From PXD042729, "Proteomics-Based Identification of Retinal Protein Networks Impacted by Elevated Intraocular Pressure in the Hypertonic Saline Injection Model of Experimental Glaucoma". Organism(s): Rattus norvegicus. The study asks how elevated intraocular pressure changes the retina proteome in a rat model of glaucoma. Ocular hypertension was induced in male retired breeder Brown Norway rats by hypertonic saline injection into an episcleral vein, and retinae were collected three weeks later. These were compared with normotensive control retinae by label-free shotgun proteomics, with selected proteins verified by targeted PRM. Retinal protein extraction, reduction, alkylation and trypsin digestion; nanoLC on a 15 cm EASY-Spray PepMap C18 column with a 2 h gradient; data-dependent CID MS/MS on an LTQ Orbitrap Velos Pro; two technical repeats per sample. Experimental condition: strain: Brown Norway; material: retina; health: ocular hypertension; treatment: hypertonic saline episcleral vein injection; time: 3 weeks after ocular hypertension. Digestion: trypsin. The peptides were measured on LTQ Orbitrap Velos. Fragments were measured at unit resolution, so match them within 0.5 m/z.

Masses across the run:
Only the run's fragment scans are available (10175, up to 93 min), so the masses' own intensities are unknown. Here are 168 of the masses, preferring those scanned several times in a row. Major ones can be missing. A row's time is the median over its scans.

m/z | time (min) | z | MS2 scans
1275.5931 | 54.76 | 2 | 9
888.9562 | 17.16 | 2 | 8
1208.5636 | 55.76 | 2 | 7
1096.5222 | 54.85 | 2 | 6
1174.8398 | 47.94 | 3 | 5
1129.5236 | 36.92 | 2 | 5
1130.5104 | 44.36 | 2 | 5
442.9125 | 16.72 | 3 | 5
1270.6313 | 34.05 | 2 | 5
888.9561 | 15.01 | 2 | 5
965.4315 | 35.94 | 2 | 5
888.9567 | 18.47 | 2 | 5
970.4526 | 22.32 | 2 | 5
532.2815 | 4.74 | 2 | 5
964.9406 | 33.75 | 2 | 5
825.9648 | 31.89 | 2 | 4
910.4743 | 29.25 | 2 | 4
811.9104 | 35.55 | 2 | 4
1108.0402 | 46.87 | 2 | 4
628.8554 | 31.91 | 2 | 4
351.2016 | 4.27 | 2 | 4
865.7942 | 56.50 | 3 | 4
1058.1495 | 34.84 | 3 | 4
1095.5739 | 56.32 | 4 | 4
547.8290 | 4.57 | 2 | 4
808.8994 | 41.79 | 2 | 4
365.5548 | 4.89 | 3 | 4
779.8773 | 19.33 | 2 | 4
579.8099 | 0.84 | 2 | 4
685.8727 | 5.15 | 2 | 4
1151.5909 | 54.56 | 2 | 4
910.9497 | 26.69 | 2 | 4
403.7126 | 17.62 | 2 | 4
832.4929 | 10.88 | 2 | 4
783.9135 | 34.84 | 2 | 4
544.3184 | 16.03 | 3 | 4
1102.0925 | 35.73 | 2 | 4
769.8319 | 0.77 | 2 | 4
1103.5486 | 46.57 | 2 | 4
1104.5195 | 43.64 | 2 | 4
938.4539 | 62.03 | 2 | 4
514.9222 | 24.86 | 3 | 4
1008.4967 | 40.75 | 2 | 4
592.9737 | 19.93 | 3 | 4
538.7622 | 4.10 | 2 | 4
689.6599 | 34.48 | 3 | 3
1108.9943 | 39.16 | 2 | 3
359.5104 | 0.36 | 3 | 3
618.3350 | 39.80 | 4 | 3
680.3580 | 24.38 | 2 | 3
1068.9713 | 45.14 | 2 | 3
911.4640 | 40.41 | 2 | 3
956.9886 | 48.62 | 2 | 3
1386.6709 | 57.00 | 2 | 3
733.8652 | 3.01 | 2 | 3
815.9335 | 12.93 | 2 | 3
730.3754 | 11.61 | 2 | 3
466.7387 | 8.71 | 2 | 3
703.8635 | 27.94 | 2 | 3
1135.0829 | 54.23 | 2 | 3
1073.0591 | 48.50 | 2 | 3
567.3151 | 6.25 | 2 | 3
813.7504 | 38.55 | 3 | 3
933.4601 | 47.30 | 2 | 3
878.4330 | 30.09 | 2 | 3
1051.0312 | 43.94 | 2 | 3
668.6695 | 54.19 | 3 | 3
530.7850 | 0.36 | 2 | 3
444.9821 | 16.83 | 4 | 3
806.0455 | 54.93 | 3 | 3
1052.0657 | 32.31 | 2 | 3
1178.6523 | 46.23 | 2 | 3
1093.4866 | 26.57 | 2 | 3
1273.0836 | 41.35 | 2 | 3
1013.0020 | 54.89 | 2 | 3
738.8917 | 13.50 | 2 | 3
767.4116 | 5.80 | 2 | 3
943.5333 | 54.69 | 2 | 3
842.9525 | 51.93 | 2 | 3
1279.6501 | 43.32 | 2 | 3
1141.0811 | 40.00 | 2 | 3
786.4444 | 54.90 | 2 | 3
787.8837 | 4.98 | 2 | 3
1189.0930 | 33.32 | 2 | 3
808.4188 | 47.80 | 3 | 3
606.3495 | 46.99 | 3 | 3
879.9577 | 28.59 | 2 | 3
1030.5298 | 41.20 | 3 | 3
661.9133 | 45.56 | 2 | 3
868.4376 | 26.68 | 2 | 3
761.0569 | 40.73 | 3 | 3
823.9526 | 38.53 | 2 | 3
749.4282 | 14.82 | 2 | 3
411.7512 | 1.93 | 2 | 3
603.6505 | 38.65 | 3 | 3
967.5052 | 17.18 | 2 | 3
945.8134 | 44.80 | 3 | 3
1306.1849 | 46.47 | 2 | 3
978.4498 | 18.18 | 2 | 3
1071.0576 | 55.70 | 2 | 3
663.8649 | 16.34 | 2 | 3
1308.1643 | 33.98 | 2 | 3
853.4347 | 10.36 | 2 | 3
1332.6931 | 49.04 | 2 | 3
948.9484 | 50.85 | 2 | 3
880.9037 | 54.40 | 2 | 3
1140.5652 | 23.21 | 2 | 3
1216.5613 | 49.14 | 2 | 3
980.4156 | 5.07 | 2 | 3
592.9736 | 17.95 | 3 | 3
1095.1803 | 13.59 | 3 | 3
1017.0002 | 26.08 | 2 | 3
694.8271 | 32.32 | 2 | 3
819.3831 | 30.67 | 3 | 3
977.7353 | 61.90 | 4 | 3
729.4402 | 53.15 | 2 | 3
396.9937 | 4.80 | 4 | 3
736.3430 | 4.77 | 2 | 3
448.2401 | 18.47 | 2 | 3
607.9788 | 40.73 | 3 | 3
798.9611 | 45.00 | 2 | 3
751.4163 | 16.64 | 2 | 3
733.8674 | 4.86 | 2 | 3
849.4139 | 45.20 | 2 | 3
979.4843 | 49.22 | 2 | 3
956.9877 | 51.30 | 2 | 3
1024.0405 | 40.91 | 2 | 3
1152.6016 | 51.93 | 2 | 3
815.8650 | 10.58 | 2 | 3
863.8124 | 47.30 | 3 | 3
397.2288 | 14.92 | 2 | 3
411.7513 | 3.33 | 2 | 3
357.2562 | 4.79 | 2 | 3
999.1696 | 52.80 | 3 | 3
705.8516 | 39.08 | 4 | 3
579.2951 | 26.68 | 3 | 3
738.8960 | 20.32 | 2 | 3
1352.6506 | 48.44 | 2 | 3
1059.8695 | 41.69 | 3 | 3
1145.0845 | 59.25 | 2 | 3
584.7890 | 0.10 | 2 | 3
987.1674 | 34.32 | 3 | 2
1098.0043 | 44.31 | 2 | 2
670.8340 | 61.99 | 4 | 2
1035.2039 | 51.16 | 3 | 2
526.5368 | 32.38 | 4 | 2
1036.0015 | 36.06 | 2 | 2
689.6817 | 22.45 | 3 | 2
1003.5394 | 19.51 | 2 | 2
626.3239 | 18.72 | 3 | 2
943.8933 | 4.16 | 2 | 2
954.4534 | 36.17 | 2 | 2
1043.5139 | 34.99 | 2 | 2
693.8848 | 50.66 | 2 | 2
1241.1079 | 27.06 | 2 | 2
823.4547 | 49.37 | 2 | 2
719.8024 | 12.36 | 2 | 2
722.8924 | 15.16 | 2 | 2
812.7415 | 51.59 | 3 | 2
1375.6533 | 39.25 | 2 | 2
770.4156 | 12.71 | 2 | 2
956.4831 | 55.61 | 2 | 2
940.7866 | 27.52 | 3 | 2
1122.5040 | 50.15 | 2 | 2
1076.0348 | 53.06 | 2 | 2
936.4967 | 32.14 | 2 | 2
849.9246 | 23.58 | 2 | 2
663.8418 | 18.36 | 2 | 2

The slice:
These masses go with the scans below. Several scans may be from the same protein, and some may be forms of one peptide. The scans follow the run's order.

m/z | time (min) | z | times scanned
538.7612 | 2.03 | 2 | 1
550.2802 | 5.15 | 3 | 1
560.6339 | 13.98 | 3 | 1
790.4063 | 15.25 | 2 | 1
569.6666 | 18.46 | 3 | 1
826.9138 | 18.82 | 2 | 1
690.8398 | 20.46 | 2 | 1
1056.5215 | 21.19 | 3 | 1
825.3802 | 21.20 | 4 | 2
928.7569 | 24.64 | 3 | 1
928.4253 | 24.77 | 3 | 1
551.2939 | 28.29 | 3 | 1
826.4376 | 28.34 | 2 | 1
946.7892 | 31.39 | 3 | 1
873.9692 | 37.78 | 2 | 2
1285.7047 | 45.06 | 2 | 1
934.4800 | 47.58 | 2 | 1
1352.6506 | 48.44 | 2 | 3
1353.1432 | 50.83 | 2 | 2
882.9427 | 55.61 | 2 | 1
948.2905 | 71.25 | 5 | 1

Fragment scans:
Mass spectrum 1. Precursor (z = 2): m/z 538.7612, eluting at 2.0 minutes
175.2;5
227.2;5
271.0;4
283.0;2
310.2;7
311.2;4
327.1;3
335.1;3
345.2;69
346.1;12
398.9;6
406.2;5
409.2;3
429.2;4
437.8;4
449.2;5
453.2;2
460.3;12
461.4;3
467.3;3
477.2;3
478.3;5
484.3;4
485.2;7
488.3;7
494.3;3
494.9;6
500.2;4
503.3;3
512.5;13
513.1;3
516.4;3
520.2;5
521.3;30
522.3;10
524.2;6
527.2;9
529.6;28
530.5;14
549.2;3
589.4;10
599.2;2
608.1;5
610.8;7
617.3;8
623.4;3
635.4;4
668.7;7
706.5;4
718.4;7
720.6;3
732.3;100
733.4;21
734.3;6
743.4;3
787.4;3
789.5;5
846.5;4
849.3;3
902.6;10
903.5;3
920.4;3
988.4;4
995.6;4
Assignment: AMREEN[+0.9840]GLR 99%
From: Glutamine synthetase (Glul, P09606)
Annotated peaks:
* 345.2 = y3+
* 460.3 = y4+
* 589.4 = y5+
* 718.4 = y6+
* 437.8 = y7++
* 488.3 = b4+
* 617.3 = b5+
* 732.3 = b6+
* 789.5 = b7+
* 902.6 = b8+
* 529.6 = precursor-H2O++
* 461.4 = y4+ iso1
* 733.4 = b6+ iso1
* 903.5 = b8+ iso1

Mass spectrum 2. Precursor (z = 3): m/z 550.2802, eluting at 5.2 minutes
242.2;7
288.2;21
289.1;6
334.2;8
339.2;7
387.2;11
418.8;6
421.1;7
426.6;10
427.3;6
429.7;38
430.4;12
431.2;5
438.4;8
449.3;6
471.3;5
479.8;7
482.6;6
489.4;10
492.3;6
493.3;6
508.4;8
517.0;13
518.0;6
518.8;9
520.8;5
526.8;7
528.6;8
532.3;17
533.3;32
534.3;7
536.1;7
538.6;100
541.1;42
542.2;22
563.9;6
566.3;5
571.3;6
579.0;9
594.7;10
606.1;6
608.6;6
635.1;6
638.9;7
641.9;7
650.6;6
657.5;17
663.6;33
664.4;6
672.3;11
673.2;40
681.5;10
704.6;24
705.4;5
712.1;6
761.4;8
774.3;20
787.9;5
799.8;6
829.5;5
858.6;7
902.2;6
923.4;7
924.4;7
Assignment: QLMHSGHPSEKEIR 90%
From: Spectrin beta chain (Sptbn1, A6JQC5)
Annotated peaks:
* 288.2 = y2+
* 761.4 = y6+
* 858.6 = y7+
* 429.7 = y7++
* 526.8 = y9++
* 638.9 = y11++
* 704.6 = y12++
* 242.2 = b2+
* 681.5 = b12++
* 489.4 = y8-H2O++
* 387.2 = b7-H2O++
* 672.3 = b12-H2O++

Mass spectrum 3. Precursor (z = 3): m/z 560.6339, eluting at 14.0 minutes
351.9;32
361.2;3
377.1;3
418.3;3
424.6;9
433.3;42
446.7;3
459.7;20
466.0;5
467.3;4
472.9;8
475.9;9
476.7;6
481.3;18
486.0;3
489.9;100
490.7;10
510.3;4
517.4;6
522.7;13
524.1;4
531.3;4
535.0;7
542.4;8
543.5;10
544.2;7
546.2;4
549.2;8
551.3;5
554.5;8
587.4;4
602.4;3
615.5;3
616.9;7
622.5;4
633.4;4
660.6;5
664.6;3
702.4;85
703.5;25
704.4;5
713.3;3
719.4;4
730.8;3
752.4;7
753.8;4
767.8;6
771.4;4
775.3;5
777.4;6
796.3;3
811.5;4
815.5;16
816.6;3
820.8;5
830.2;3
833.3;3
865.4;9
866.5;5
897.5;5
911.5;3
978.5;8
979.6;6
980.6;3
Assignment: DYYLFYLKSKSPR 60%
From: Methylenetetrahydrofolate reductase (Mthfr, A6IU41), if the peptide is right
Annotated peaks:
* 702.4 = y6+
* 351.9 = y6++
* 815.5 = y7+
* 522.7 = y12+++
* 865.4 = b6+
* 433.3 = b6++
* 489.9 = b7++ or y8++
* 703.5 = y6+ iso1
* 816.6 = y7+ iso1
* 866.5 = b6+ iso1

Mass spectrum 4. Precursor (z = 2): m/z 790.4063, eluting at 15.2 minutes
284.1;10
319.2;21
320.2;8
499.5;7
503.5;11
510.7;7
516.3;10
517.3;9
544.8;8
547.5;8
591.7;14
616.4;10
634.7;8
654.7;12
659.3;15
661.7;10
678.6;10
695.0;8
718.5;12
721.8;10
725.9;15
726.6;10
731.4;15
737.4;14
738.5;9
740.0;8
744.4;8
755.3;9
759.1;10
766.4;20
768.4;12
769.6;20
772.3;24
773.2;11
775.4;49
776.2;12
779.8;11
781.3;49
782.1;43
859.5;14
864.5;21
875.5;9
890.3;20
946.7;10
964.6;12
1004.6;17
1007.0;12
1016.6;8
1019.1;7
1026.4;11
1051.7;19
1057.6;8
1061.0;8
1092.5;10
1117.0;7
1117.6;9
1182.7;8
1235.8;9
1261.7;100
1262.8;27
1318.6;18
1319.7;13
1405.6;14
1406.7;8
Assignment: SRTASLTSAASIDGSR 99%
From: Protein NDRG2 (Ndrg2, Q8VBU2)
Annotated peaks:
* 319.2 = y3+
* 547.5 = y5+
* 964.6 = y10+
* 1235.8 = y13+
* 503.5 = b5+
* 616.4 = b6+
* 875.5 = b9+
* 946.7 = b10+
* 1261.7 = b13+
* 1318.6 = b14+
* 1405.6 = b15+
* 1016.6 = b11-NH3+
* 781.3 = precursor-H2O++
* 1262.8 = b13+ iso1
* 1319.7 = b14+ iso1
* 1406.7 = b15+ iso1

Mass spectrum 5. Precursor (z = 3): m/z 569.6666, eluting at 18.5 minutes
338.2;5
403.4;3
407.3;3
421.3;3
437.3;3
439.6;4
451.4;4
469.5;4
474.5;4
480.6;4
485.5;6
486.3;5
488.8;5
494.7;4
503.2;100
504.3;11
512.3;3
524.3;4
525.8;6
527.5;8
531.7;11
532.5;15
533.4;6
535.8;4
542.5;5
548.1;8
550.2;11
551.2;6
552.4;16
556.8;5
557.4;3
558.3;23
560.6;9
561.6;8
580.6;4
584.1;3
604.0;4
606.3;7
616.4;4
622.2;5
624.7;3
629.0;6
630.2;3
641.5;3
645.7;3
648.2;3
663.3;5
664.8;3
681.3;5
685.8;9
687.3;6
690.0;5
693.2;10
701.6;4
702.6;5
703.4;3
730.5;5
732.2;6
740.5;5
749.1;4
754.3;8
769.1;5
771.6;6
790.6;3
Assignment: LSHLKPNSEGLAIVTK 99%
From: Ro60, Y RNA binding protein (Ro60, A0ABK0LK12)
Annotated peaks:
* 685.8 = y13++
* 503.2 = y14+++
* 338.2 = b3+
* 532.5 = b10++

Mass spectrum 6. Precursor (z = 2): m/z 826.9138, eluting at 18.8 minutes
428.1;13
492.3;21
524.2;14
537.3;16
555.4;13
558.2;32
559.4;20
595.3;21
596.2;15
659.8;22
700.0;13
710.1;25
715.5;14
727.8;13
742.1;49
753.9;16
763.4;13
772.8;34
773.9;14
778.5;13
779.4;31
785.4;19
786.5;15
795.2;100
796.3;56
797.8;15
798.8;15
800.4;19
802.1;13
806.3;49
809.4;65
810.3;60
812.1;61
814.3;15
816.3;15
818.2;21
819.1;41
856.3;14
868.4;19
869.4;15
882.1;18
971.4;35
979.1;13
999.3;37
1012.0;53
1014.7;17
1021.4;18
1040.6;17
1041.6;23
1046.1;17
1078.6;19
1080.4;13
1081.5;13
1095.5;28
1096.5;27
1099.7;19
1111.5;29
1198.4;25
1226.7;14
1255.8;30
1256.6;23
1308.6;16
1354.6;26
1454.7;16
Assignment: GIKQM[+15.9949]YMNLPQGEK 65%; else GIKQMYM[+15.9949]NLPQGEK 25%
The site of the modification is ambiguous.
From: Glutamine synthetase (Glul, P09606)
Annotated peaks, assuming the first:
* 558.2 = y5+
* 785.4 = y7+
* 1226.7 = y10+
* 1354.6 = y11+
* 742.1 = y12++
* 868.4 = b7+
* 1095.5 = b9+

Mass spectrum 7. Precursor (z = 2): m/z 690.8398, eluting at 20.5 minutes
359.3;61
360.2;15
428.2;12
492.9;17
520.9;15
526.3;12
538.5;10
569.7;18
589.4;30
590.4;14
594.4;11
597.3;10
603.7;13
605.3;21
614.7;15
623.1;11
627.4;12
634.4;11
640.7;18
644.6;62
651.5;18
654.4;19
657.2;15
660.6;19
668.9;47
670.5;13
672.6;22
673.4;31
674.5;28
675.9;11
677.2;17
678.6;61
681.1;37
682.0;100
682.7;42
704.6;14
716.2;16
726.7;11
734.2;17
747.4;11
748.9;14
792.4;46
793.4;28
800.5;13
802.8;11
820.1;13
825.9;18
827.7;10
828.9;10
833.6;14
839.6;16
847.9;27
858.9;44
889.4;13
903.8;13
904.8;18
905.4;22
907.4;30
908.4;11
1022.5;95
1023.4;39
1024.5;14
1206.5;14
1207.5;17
Assignment: LGFRDGTC[+57.0215]DALR 99%
From: Rhodopsin kinase GRK1 (Grk1, Q63651)
Annotated peaks:
* 359.3 = y3+
* 792.4 = y7+
* 589.4 = b5+
* 747.4 = b7+
* 1022.5 = b9+
* 634.4 = y5+ or y11++
* 889.4 = b8-H2O+ or y8-H2O+
* 907.4 = y8+ or b8+
* 682.0 = precursor-H2O++
* 682.7 = precursor-NH3++
* 360.2 = y3+ iso1
* 590.4 = b5+ iso1
* 793.4 = y7+ iso1
* 1023.4 = b9+ iso1

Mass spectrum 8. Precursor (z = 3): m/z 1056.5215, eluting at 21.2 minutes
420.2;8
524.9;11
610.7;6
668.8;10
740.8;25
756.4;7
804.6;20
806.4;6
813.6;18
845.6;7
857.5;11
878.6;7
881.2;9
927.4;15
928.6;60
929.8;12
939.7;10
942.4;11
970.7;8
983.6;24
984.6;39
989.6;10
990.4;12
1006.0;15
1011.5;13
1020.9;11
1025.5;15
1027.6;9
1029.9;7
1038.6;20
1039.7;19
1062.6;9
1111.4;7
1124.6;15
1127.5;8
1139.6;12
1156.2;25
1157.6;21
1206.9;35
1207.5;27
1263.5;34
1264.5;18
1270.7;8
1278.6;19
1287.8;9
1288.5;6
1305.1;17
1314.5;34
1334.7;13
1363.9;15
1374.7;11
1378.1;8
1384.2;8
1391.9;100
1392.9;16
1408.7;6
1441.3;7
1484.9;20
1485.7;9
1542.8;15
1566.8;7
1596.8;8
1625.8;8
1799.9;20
Assignment: KAADGVTLTGINQTGDQSGQNKPSSVSSYEK 90%
From: a variant or close relative of Protein kinase C and casein kinase substrate in neurons 2 protein (Pacsin2, Q9QY17)
Annotated peaks:
* 983.6 = y9+
* 1111.4 = y10+
* 1625.8 = y15+
* 813.6 = y15++
* 1127.5 = y21++
* 1156.2 = y22++
* 1206.9 = y23++
* 1263.5 = y24++
* 1391.9 = y27++
* 928.6 = y27+++
* 1484.9 = y29++
* 990.4 = y29+++
* 756.4 = b8+
* 857.5 = b9+
* 1027.6 = b11+
* 1542.8 = b16+
* 1278.6 = b26++
* 1207.5 = y11-H2O+
* 1124.6 = b12-NH3+

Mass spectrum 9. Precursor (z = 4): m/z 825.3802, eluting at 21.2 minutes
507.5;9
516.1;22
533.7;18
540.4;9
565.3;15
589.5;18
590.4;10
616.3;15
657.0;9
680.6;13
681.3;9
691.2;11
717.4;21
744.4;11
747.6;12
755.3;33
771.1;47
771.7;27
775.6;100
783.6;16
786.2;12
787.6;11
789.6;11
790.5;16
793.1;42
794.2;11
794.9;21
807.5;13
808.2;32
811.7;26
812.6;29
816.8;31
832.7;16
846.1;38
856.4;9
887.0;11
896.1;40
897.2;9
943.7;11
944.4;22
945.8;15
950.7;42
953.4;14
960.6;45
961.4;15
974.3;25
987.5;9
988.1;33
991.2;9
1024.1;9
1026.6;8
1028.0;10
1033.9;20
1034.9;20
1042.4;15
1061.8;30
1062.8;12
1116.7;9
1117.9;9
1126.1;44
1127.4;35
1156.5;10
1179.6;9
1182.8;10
Assignment: SLHLQNNKIEAMESDTFC[+57.0215]DTTEHRHER 99%
From: Opticin (Optc, A0A096MK02)
Annotated peaks:
* 896.1 = y14++
* 960.6 = y15++
* 1061.8 = y17++
* 1126.1 = y18++
* 1182.8 = y19++
* 988.1 = y24+++
* 807.5 = b7+
* 589.5 = b10++
* 755.3 = b13++
* 717.4 = y5-NH3+

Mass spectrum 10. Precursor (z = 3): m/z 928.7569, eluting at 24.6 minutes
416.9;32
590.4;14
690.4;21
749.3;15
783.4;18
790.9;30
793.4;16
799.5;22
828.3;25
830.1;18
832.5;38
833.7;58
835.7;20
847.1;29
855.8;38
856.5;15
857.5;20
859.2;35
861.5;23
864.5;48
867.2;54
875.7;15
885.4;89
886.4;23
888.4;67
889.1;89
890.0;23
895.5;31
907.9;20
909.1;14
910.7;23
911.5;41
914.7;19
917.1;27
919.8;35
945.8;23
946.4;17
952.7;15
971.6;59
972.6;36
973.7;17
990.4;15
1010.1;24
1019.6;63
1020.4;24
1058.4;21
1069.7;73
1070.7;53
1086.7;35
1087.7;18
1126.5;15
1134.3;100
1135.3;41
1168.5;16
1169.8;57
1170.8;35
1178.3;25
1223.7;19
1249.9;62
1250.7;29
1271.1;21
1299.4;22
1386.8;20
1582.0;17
Assignment: VSVC[+57.0215]AETFNPDEEEDN[+0.9840]DPRVVHPK 45%; else VSVC[+57.0215]AETFN[+0.9840]PDEEEDNDPRVVHPK 30%
The site of the modification is ambiguous.
From: cAMP-dependent protein kinase type II-alpha regulatory subunit (Prkar2a, P12368), if the peptide is right
Annotated peaks, assuming the first:
* 832.5 = y7+
* 416.9 = y7++
* 889.1 = y15++
* 945.8 = y16++
* 1019.6 = y17++
* 1069.7 = y18++
* 1134.3 = y19++
* 1169.8 = y20++
* 1249.9 = y21++
* 833.7 = y21+++
* 1299.4 = y22++
* 919.8 = b16++
* 1271.1 = b22++
* 990.4 = b9-H2O+

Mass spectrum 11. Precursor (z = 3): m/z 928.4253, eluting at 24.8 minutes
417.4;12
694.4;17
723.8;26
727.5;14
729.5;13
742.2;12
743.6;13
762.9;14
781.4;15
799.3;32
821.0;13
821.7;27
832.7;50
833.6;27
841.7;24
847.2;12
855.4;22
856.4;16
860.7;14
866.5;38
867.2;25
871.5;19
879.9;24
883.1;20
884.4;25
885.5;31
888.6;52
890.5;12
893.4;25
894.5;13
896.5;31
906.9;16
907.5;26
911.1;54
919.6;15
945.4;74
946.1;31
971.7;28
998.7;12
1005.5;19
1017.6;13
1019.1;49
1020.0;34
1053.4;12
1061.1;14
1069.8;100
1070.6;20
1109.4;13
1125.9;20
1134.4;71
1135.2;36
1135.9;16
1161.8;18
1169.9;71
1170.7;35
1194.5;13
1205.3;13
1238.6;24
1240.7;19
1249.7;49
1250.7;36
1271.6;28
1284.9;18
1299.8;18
Assignment: VSVC[+57.0215]AETFNPDEEEDNDPRVVHPK 90%
From: cAMP-dependent protein kinase type II-alpha regulatory subunit (Prkar2a, P12368)
Annotated peaks:
* 832.7 = y7+
* 888.6 = y15++
* 945.4 = y16++
* 1019.1 = y17++
* 1069.8 = y18++
* 1134.4 = y19++
* 1169.9 = y20++
* 1249.7 = y21++
* 866.5 = y22+++ or a8+
* 833.6 = y7+ iso1

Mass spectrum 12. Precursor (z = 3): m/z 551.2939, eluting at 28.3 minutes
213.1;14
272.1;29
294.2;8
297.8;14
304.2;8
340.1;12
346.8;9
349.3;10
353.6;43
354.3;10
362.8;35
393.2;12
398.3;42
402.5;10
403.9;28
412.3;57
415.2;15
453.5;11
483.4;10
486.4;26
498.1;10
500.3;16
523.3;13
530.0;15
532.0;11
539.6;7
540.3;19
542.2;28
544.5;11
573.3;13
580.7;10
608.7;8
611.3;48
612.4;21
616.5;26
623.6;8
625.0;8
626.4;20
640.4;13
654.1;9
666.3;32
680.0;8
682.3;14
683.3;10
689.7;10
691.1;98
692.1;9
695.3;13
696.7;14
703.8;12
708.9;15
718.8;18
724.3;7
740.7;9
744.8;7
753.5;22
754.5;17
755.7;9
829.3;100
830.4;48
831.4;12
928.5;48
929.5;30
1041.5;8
Assignment: RDPNKLVFC[+57.0215]EVFK 99%
From: Glutamine synthetase (Glul, P09606)
Annotated peaks:
* 294.2 = y2+
* 393.2 = y3+
* 682.3 = y5+
* 829.3 = y6+
* 415.2 = y6++
* 928.5 = y7+
* 1041.5 = y8+
* 691.1 = y11++
* 272.1 = b2+
* 483.4 = b4+
* 611.3 = b5+
* 724.3 = b6+
* 362.8 = b6++
* 412.3 = b7++
* 680.0 = b11++
* 753.5 = b12++
* 353.6 = b6-H2O++
* 612.4 = b5+ iso1
* 830.4 = y6+ iso1
* 929.5 = y7+ iso1

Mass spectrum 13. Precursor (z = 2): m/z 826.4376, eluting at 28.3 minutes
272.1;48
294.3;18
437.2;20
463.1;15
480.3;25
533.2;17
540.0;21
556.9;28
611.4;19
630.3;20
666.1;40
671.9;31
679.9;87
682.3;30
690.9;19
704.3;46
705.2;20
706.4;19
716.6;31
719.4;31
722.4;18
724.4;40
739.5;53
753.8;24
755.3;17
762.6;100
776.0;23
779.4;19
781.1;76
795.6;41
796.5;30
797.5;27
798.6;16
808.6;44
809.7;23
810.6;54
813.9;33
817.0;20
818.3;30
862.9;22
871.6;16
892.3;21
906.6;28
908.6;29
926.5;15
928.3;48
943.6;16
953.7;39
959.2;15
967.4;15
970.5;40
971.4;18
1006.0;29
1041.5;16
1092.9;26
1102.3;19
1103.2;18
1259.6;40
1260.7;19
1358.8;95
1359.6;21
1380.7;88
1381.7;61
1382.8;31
The same neutral mass as scan 12, at another charge and at about the same time. Shared peaks include scan 12's b5+, b6+, b11++, y2+, y5+, y7+, y8+ and y11++.
Assignment: RDPNKLVFC[+57.0215]EVFK 95%
From: Glutamine synthetase (Glul, P09606)
Annotated peaks:
* 294.3 = y2+
* 682.3 = y5+
* 928.3 = y7+
* 1041.5 = y8+
* 1380.7 = y11+
* 690.9 = y11++
* 272.1 = b2+
* 611.4 = b5+
* 724.4 = b6+
* 970.5 = b8+
* 1259.6 = b10+
* 630.3 = b10++
* 1358.8 = b11+
* 679.9 = b11++
* 971.4 = b8+ iso1
* 1260.7 = b10+ iso1
* 1359.6 = b11+ iso1
* 1381.7 = y11+ iso1

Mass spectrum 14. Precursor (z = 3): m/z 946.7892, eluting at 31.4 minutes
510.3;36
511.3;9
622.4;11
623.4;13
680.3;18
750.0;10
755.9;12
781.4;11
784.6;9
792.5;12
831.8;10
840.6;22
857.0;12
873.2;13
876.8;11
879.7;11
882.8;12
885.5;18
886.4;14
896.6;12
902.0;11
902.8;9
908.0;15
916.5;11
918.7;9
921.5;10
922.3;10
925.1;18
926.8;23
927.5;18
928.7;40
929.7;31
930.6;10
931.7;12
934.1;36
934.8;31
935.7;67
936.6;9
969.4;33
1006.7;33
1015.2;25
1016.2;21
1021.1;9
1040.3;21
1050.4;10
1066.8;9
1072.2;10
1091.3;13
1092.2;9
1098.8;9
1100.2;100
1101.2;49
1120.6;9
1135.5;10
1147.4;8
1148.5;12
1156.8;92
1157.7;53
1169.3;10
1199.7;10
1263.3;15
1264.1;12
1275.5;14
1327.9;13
Assignment: QGQNVIGLQMGSNKGASQAGMTGYGMPR 90%
From: Transgelin-3 (Tagln3, P37805)
Annotated peaks:
* 623.4 = y5+
* 680.3 = y6+
* 781.4 = y7+
* 969.4 = y9+
* 1040.3 = y10+
* 857.0 = y17++
* 885.5 = y18++
* 1015.2 = y20++
* 1100.2 = y22++
* 1156.8 = y23++
* 1263.3 = y25++
* 935.7 = b19++
* 1147.4 = y23-H2O++
* 510.3 = b5-NH3+
* 622.4 = b6-H2O+
* 921.5 = b9-NH3+
* 792.5 = b16++ or b8-H2O+
* 511.3 = b5-NH3+ iso1

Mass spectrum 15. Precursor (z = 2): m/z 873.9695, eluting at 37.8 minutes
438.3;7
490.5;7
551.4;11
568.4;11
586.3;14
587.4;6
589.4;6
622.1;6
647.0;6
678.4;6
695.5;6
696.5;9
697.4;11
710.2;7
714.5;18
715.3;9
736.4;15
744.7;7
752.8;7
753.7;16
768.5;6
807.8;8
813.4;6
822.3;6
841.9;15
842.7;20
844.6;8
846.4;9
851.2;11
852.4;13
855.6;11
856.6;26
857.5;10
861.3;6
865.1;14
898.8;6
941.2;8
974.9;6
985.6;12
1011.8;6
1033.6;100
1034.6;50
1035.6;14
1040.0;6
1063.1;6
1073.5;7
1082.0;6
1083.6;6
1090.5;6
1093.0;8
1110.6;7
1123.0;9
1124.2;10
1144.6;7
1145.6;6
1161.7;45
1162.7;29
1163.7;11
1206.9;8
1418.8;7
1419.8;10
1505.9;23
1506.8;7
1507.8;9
Assignment: LQSSGIQPEAFVTLEK 99%
From: Opticin (Optc, A0A096MK02)
Annotated peaks:
* 490.5 = y4+
* 589.4 = y5+
* 736.4 = y6+
* 1033.6 = y9+
* 1161.7 = y10+
* 1418.8 = y13+
* 1505.9 = y14+
* 753.7 = y14++
* 586.3 = b6+
* 714.5 = b7+
* 1144.6 = y10-NH3+
* 568.4 = b6-H2O+
* 696.5 = b7-H2O+
* 697.4 = b7-NH3+
* 865.1 = precursor-H2O++
* 587.4 = b6+ iso1
* 715.3 = b7+ iso1
* 1034.6 = y9+ iso1
* 1145.6 = y10-NH3+ iso1
* 1162.7 = y10+ iso1
* 1506.8 = y14+ iso1

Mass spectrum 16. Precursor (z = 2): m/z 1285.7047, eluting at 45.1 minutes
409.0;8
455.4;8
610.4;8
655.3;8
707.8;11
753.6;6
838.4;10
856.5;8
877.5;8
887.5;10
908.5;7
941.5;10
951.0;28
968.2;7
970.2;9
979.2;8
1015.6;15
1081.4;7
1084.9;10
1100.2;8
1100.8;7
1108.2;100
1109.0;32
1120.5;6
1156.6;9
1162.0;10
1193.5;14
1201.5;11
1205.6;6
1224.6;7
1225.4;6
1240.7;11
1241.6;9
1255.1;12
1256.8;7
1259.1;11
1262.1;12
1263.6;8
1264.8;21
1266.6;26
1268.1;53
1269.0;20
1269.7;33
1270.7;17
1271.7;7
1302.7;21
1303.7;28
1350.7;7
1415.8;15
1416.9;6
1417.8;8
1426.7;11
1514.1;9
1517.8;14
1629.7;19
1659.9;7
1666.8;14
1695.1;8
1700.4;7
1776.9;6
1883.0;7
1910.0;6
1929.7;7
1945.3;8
Assignment: LLEGEENRITIPVQTFSNLQIR 90%
From: Glial fibrillary acidic protein (Gfap, P47819)
Annotated peaks:
* 877.5 = y7+
* 1205.6 = y10+
* 1302.7 = y11+
* 1415.8 = y12+
* 1629.7 = y14+
* 951.0 = y16++
* 1108.2 = y19++
* 941.5 = b8+
* 1883.0 = y16-NH3+
* 1910.0 = b17-H2O+
* 1240.7 = a11+
* 1416.9 = y12+ iso1

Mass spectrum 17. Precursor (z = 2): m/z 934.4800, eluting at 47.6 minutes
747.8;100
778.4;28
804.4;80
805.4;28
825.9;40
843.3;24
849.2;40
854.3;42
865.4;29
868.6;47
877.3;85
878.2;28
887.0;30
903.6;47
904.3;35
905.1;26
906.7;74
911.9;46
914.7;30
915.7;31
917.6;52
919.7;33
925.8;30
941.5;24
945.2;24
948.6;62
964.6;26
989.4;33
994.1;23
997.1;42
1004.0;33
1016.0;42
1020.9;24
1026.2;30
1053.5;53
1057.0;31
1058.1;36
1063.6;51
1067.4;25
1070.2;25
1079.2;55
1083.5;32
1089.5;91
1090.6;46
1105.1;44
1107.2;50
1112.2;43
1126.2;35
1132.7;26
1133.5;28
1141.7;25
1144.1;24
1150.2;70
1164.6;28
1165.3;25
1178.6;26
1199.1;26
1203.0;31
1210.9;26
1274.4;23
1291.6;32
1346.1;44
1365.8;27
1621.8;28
Assignment: IQLM[+15.9949]YIWVDGTGEGLR as its M+1 isotope 80%
From: Glutamine synthetase (Glul, P09606), if the peptide is right
Annotated peaks:
* 804.4 = y8+
* 903.6 = y9+
* 1089.5 = y10+
* 1203.0 = y11+
* 1365.8 = y12+
* 778.4 = b6+
* 964.6 = b7+
* 1063.6 = b8+
* 1178.6 = b9+
* 805.4 = y8+ iso1
* 1090.6 = y10+ iso1

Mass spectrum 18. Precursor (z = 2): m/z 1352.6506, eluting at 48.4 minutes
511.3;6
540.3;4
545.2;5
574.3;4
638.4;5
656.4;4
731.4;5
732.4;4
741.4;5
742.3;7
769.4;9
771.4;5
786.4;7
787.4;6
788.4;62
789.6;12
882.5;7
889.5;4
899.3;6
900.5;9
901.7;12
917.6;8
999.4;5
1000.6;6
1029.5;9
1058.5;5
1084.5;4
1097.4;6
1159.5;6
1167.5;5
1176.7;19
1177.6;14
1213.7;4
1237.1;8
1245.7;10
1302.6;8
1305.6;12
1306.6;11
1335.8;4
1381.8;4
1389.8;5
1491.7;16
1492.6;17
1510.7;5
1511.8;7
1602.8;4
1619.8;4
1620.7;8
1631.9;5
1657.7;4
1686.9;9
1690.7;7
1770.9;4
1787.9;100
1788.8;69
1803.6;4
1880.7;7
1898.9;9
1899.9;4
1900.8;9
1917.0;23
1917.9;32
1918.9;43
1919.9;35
Assignment: ITGTNAEVMPAQWEFQIGPC[+57.0215]EGIR 99%
From: Glutamine synthetase (Glul, P09606)
Annotated peaks:
* 731.4 = y6+
* 788.4 = y7+
* 901.7 = y8+
* 1029.5 = y9+
* 1176.7 = y10+
* 1305.6 = y11+
* 1491.7 = y12+
* 1619.8 = y13+
* 1690.7 = y14+
* 1787.9 = y15+
* 1918.9 = y16+
* 1245.7 = y22++
* 786.4 = b8+
* 917.6 = b9+
* 1213.7 = b12+
* 1917.0 = b17+
* 771.4 = y7-NH3+
* 1602.8 = y13-NH3+
* 1770.9 = y15-NH3+
* 1900.8 = y16-H2O+
* 1000.6 = y17-H2O++
* 540.3 = b6-H2O+
* 769.4 = b8-NH3+
* 900.5 = b9-NH3+
* 1381.8 = b13-H2O+
* 1510.7 = b14-H2O+
* 1511.8 = b14-NH3+
* 1898.9 = b17-H2O+
* 889.5 = a9+
* 789.6 = y7+ iso1
* 1177.6 = y10+ iso1
* 1306.6 = y11+ iso1
* 1492.6 = y12+ iso1
* 1788.8 = y15+ iso1
* 1917.9 = b17+ iso1
* 1919.9 = y16+ iso1

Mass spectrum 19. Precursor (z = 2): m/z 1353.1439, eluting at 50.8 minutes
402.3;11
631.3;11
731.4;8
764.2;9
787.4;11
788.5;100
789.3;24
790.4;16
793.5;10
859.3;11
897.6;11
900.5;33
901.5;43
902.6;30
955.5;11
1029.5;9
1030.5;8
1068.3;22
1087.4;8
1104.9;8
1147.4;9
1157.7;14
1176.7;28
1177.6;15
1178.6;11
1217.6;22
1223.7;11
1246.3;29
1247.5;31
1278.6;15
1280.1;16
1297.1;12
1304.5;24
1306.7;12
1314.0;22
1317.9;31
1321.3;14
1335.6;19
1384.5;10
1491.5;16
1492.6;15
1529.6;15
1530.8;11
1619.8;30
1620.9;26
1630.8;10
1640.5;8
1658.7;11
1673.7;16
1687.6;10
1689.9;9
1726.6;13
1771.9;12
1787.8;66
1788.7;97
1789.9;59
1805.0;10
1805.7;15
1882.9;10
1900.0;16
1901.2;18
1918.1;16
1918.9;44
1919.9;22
Compared with scan 18, the neutral mass is about 0.99 Da heavier. Shared peaks include that scan's y7+, y8+, y9+, y10+, y12+, y13+, y15+ and y16+.
Assignment: ITGTN[+0.9840]AEVMPAQWEFQIGPC[+57.0215]EGIR 75%; else ITGTNAEVMPAQ[+0.9840]WEFQIGPC[+57.0215]EGIR 10%
The site of the modification is ambiguous.
From: Glutamine synthetase (Glul, P09606)
Annotated peaks, assuming the first:
* 731.4 = y6+
* 788.5 = y7+
* 901.5 = y8+
* 1029.5 = y9+
* 1176.7 = y10+
* 1491.5 = y12+
* 1619.8 = y13+
* 1787.8 = y15+
* 1918.9 = y16+
* 1217.6 = y21++
* 1246.3 = y22++
* 787.4 = b8+
* 1529.6 = b14+
* 1805.0 = b16+
* 1918.1 = b17+
* 1673.7 = y14-NH3+
* 900.5 = b9-H2O+
* 1658.7 = b15-H2O+
* 1900.0 = b17-H2O+
* 789.3 = y7+ iso1
* 902.6 = y8+ iso1
* 1177.6 = y10+ iso1
* 1492.6 = y12+ iso1
* 1530.8 = b14+ iso1
* 1620.9 = y13+ iso1
* 1919.9 = y16+ iso1

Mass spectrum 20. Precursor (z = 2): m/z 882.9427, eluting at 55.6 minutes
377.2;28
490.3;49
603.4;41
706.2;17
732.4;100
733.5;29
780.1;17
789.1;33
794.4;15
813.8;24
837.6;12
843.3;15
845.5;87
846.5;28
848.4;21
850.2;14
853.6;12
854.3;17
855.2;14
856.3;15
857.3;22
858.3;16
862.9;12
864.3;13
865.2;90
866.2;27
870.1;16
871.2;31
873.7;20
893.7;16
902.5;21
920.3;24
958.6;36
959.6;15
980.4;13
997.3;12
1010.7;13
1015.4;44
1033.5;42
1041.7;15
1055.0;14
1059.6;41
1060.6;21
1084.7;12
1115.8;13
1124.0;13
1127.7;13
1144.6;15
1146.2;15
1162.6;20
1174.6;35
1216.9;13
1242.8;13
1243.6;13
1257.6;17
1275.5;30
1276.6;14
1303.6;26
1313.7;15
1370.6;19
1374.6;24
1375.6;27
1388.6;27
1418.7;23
Assignment: GMGTDEDTLIEILTTR 99%
From: Annexin A3 (Anxa3, P14669)
Annotated peaks:
* 377.2 = y3+
* 490.3 = y4+
* 603.4 = y5+
* 732.4 = y6+
* 845.5 = y7+
* 958.6 = y8+
* 1059.6 = y9+
* 1174.6 = y10+
* 1303.6 = y11+
* 1418.7 = y12+
* 789.1 = y14++
* 706.2 = b7+
* 920.3 = b9+
* 1033.5 = b10+
* 1162.6 = b11+
* 1275.5 = b12+
* 1388.6 = b13+
* 1015.4 = b10-H2O+
* 1144.6 = b11-H2O+
* 1257.6 = b12-H2O+
* 1370.6 = b13-H2O+
* 733.5 = y6+ iso1
* 846.5 = y7+ iso1
* 959.6 = y8+ iso1
* 1060.6 = y9+ iso1
* 1276.6 = b12+ iso1

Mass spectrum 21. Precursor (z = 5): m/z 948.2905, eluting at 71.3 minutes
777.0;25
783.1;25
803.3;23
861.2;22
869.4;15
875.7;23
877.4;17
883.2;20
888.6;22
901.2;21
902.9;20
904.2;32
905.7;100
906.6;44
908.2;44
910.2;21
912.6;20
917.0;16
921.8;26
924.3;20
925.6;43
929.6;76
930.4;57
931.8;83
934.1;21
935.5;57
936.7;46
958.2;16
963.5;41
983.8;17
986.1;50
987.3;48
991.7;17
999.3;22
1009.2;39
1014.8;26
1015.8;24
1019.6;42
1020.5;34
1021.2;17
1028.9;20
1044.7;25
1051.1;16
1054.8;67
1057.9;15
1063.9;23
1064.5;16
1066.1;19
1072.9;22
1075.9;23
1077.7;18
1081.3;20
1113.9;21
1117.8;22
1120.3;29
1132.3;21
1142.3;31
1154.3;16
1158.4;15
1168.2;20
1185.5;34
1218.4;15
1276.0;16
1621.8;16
Assignment: unknown

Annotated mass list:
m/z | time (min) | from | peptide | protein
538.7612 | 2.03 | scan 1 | AMREEN[+0.9840]GLR | Glul
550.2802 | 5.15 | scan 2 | QLMHSGHPSEKEIR | Sptbn1
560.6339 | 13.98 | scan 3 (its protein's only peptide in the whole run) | DYYLFYLKSKSPR (uncertain) | Mthfr, if the peptide is right (rests on one peptide)
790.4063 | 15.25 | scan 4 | SRTASLTSAASIDGSR | Ndrg2
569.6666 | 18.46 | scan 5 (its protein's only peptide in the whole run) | LSHLKPNSEGLAIVTK | Ro60 (rests on one peptide)
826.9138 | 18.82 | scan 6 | GIKQM[+15.9949]YMNLPQGEK (site uncertain) | Glul
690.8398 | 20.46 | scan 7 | LGFRDGTC[+57.0215]DALR | Grk1
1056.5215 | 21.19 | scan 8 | KAADGVTLTGINQTGDQSGQNKPSSVSSYEK | a variant or close relative of Pacsin2
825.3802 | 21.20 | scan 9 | SLHLQNNKIEAMESDTFC[+57.0215]DTTEHRHER | Optc
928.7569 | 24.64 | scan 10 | VSVC[+57.0215]AETFNPDEEEDN[+0.9840]DPRVVHPK (only a guess) | Prkar2a, if the peptide is right
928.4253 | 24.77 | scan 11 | VSVC[+57.0215]AETFNPDEEEDNDPRVVHPK | Prkar2a
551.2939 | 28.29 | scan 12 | RDPNKLVFC[+57.0215]EVFK | Glul
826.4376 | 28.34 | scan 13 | RDPNKLVFC[+57.0215]EVFK | Glul
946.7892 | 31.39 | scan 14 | QGQNVIGLQMGSNKGASQAGMTGYGMPR | Tagln3
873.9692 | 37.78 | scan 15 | LQSSGIQPEAFVTLEK | Optc
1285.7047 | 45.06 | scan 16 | LLEGEENRITIPVQTFSNLQIR | Gfap
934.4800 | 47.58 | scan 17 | IQLM[+15.9949]YIWVDGTGEGLR as its M+1 isotope (uncertain) | Glul, if the peptide is right
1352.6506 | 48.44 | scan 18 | ITGTNAEVMPAQWEFQIGPC[+57.0215]EGIR | Glul
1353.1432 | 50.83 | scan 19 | ITGTN[+0.9840]AEVMPAQWEFQIGPC[+57.0215]EGIR (site uncertain) | Glul
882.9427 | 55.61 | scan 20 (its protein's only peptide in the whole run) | GMGTDEDTLIEILTTR | Anxa3 (rests on one peptide)
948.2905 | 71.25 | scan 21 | no label | -

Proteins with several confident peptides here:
- Scans 1, 6, 12, 13, 18 and 19: 4 peptides of Glutamine synthetase (Glul, P09606). These scans cover residues 12-25, 91-103, 190-213 and 260-268 of its 373 residues. Scan 17 may belong here too.
- Scans 9 and 15: 2 peptides of Opticin (Optc, A0A096MK02). These scans cover residues 305-320 and 344-370 of its 405 residues.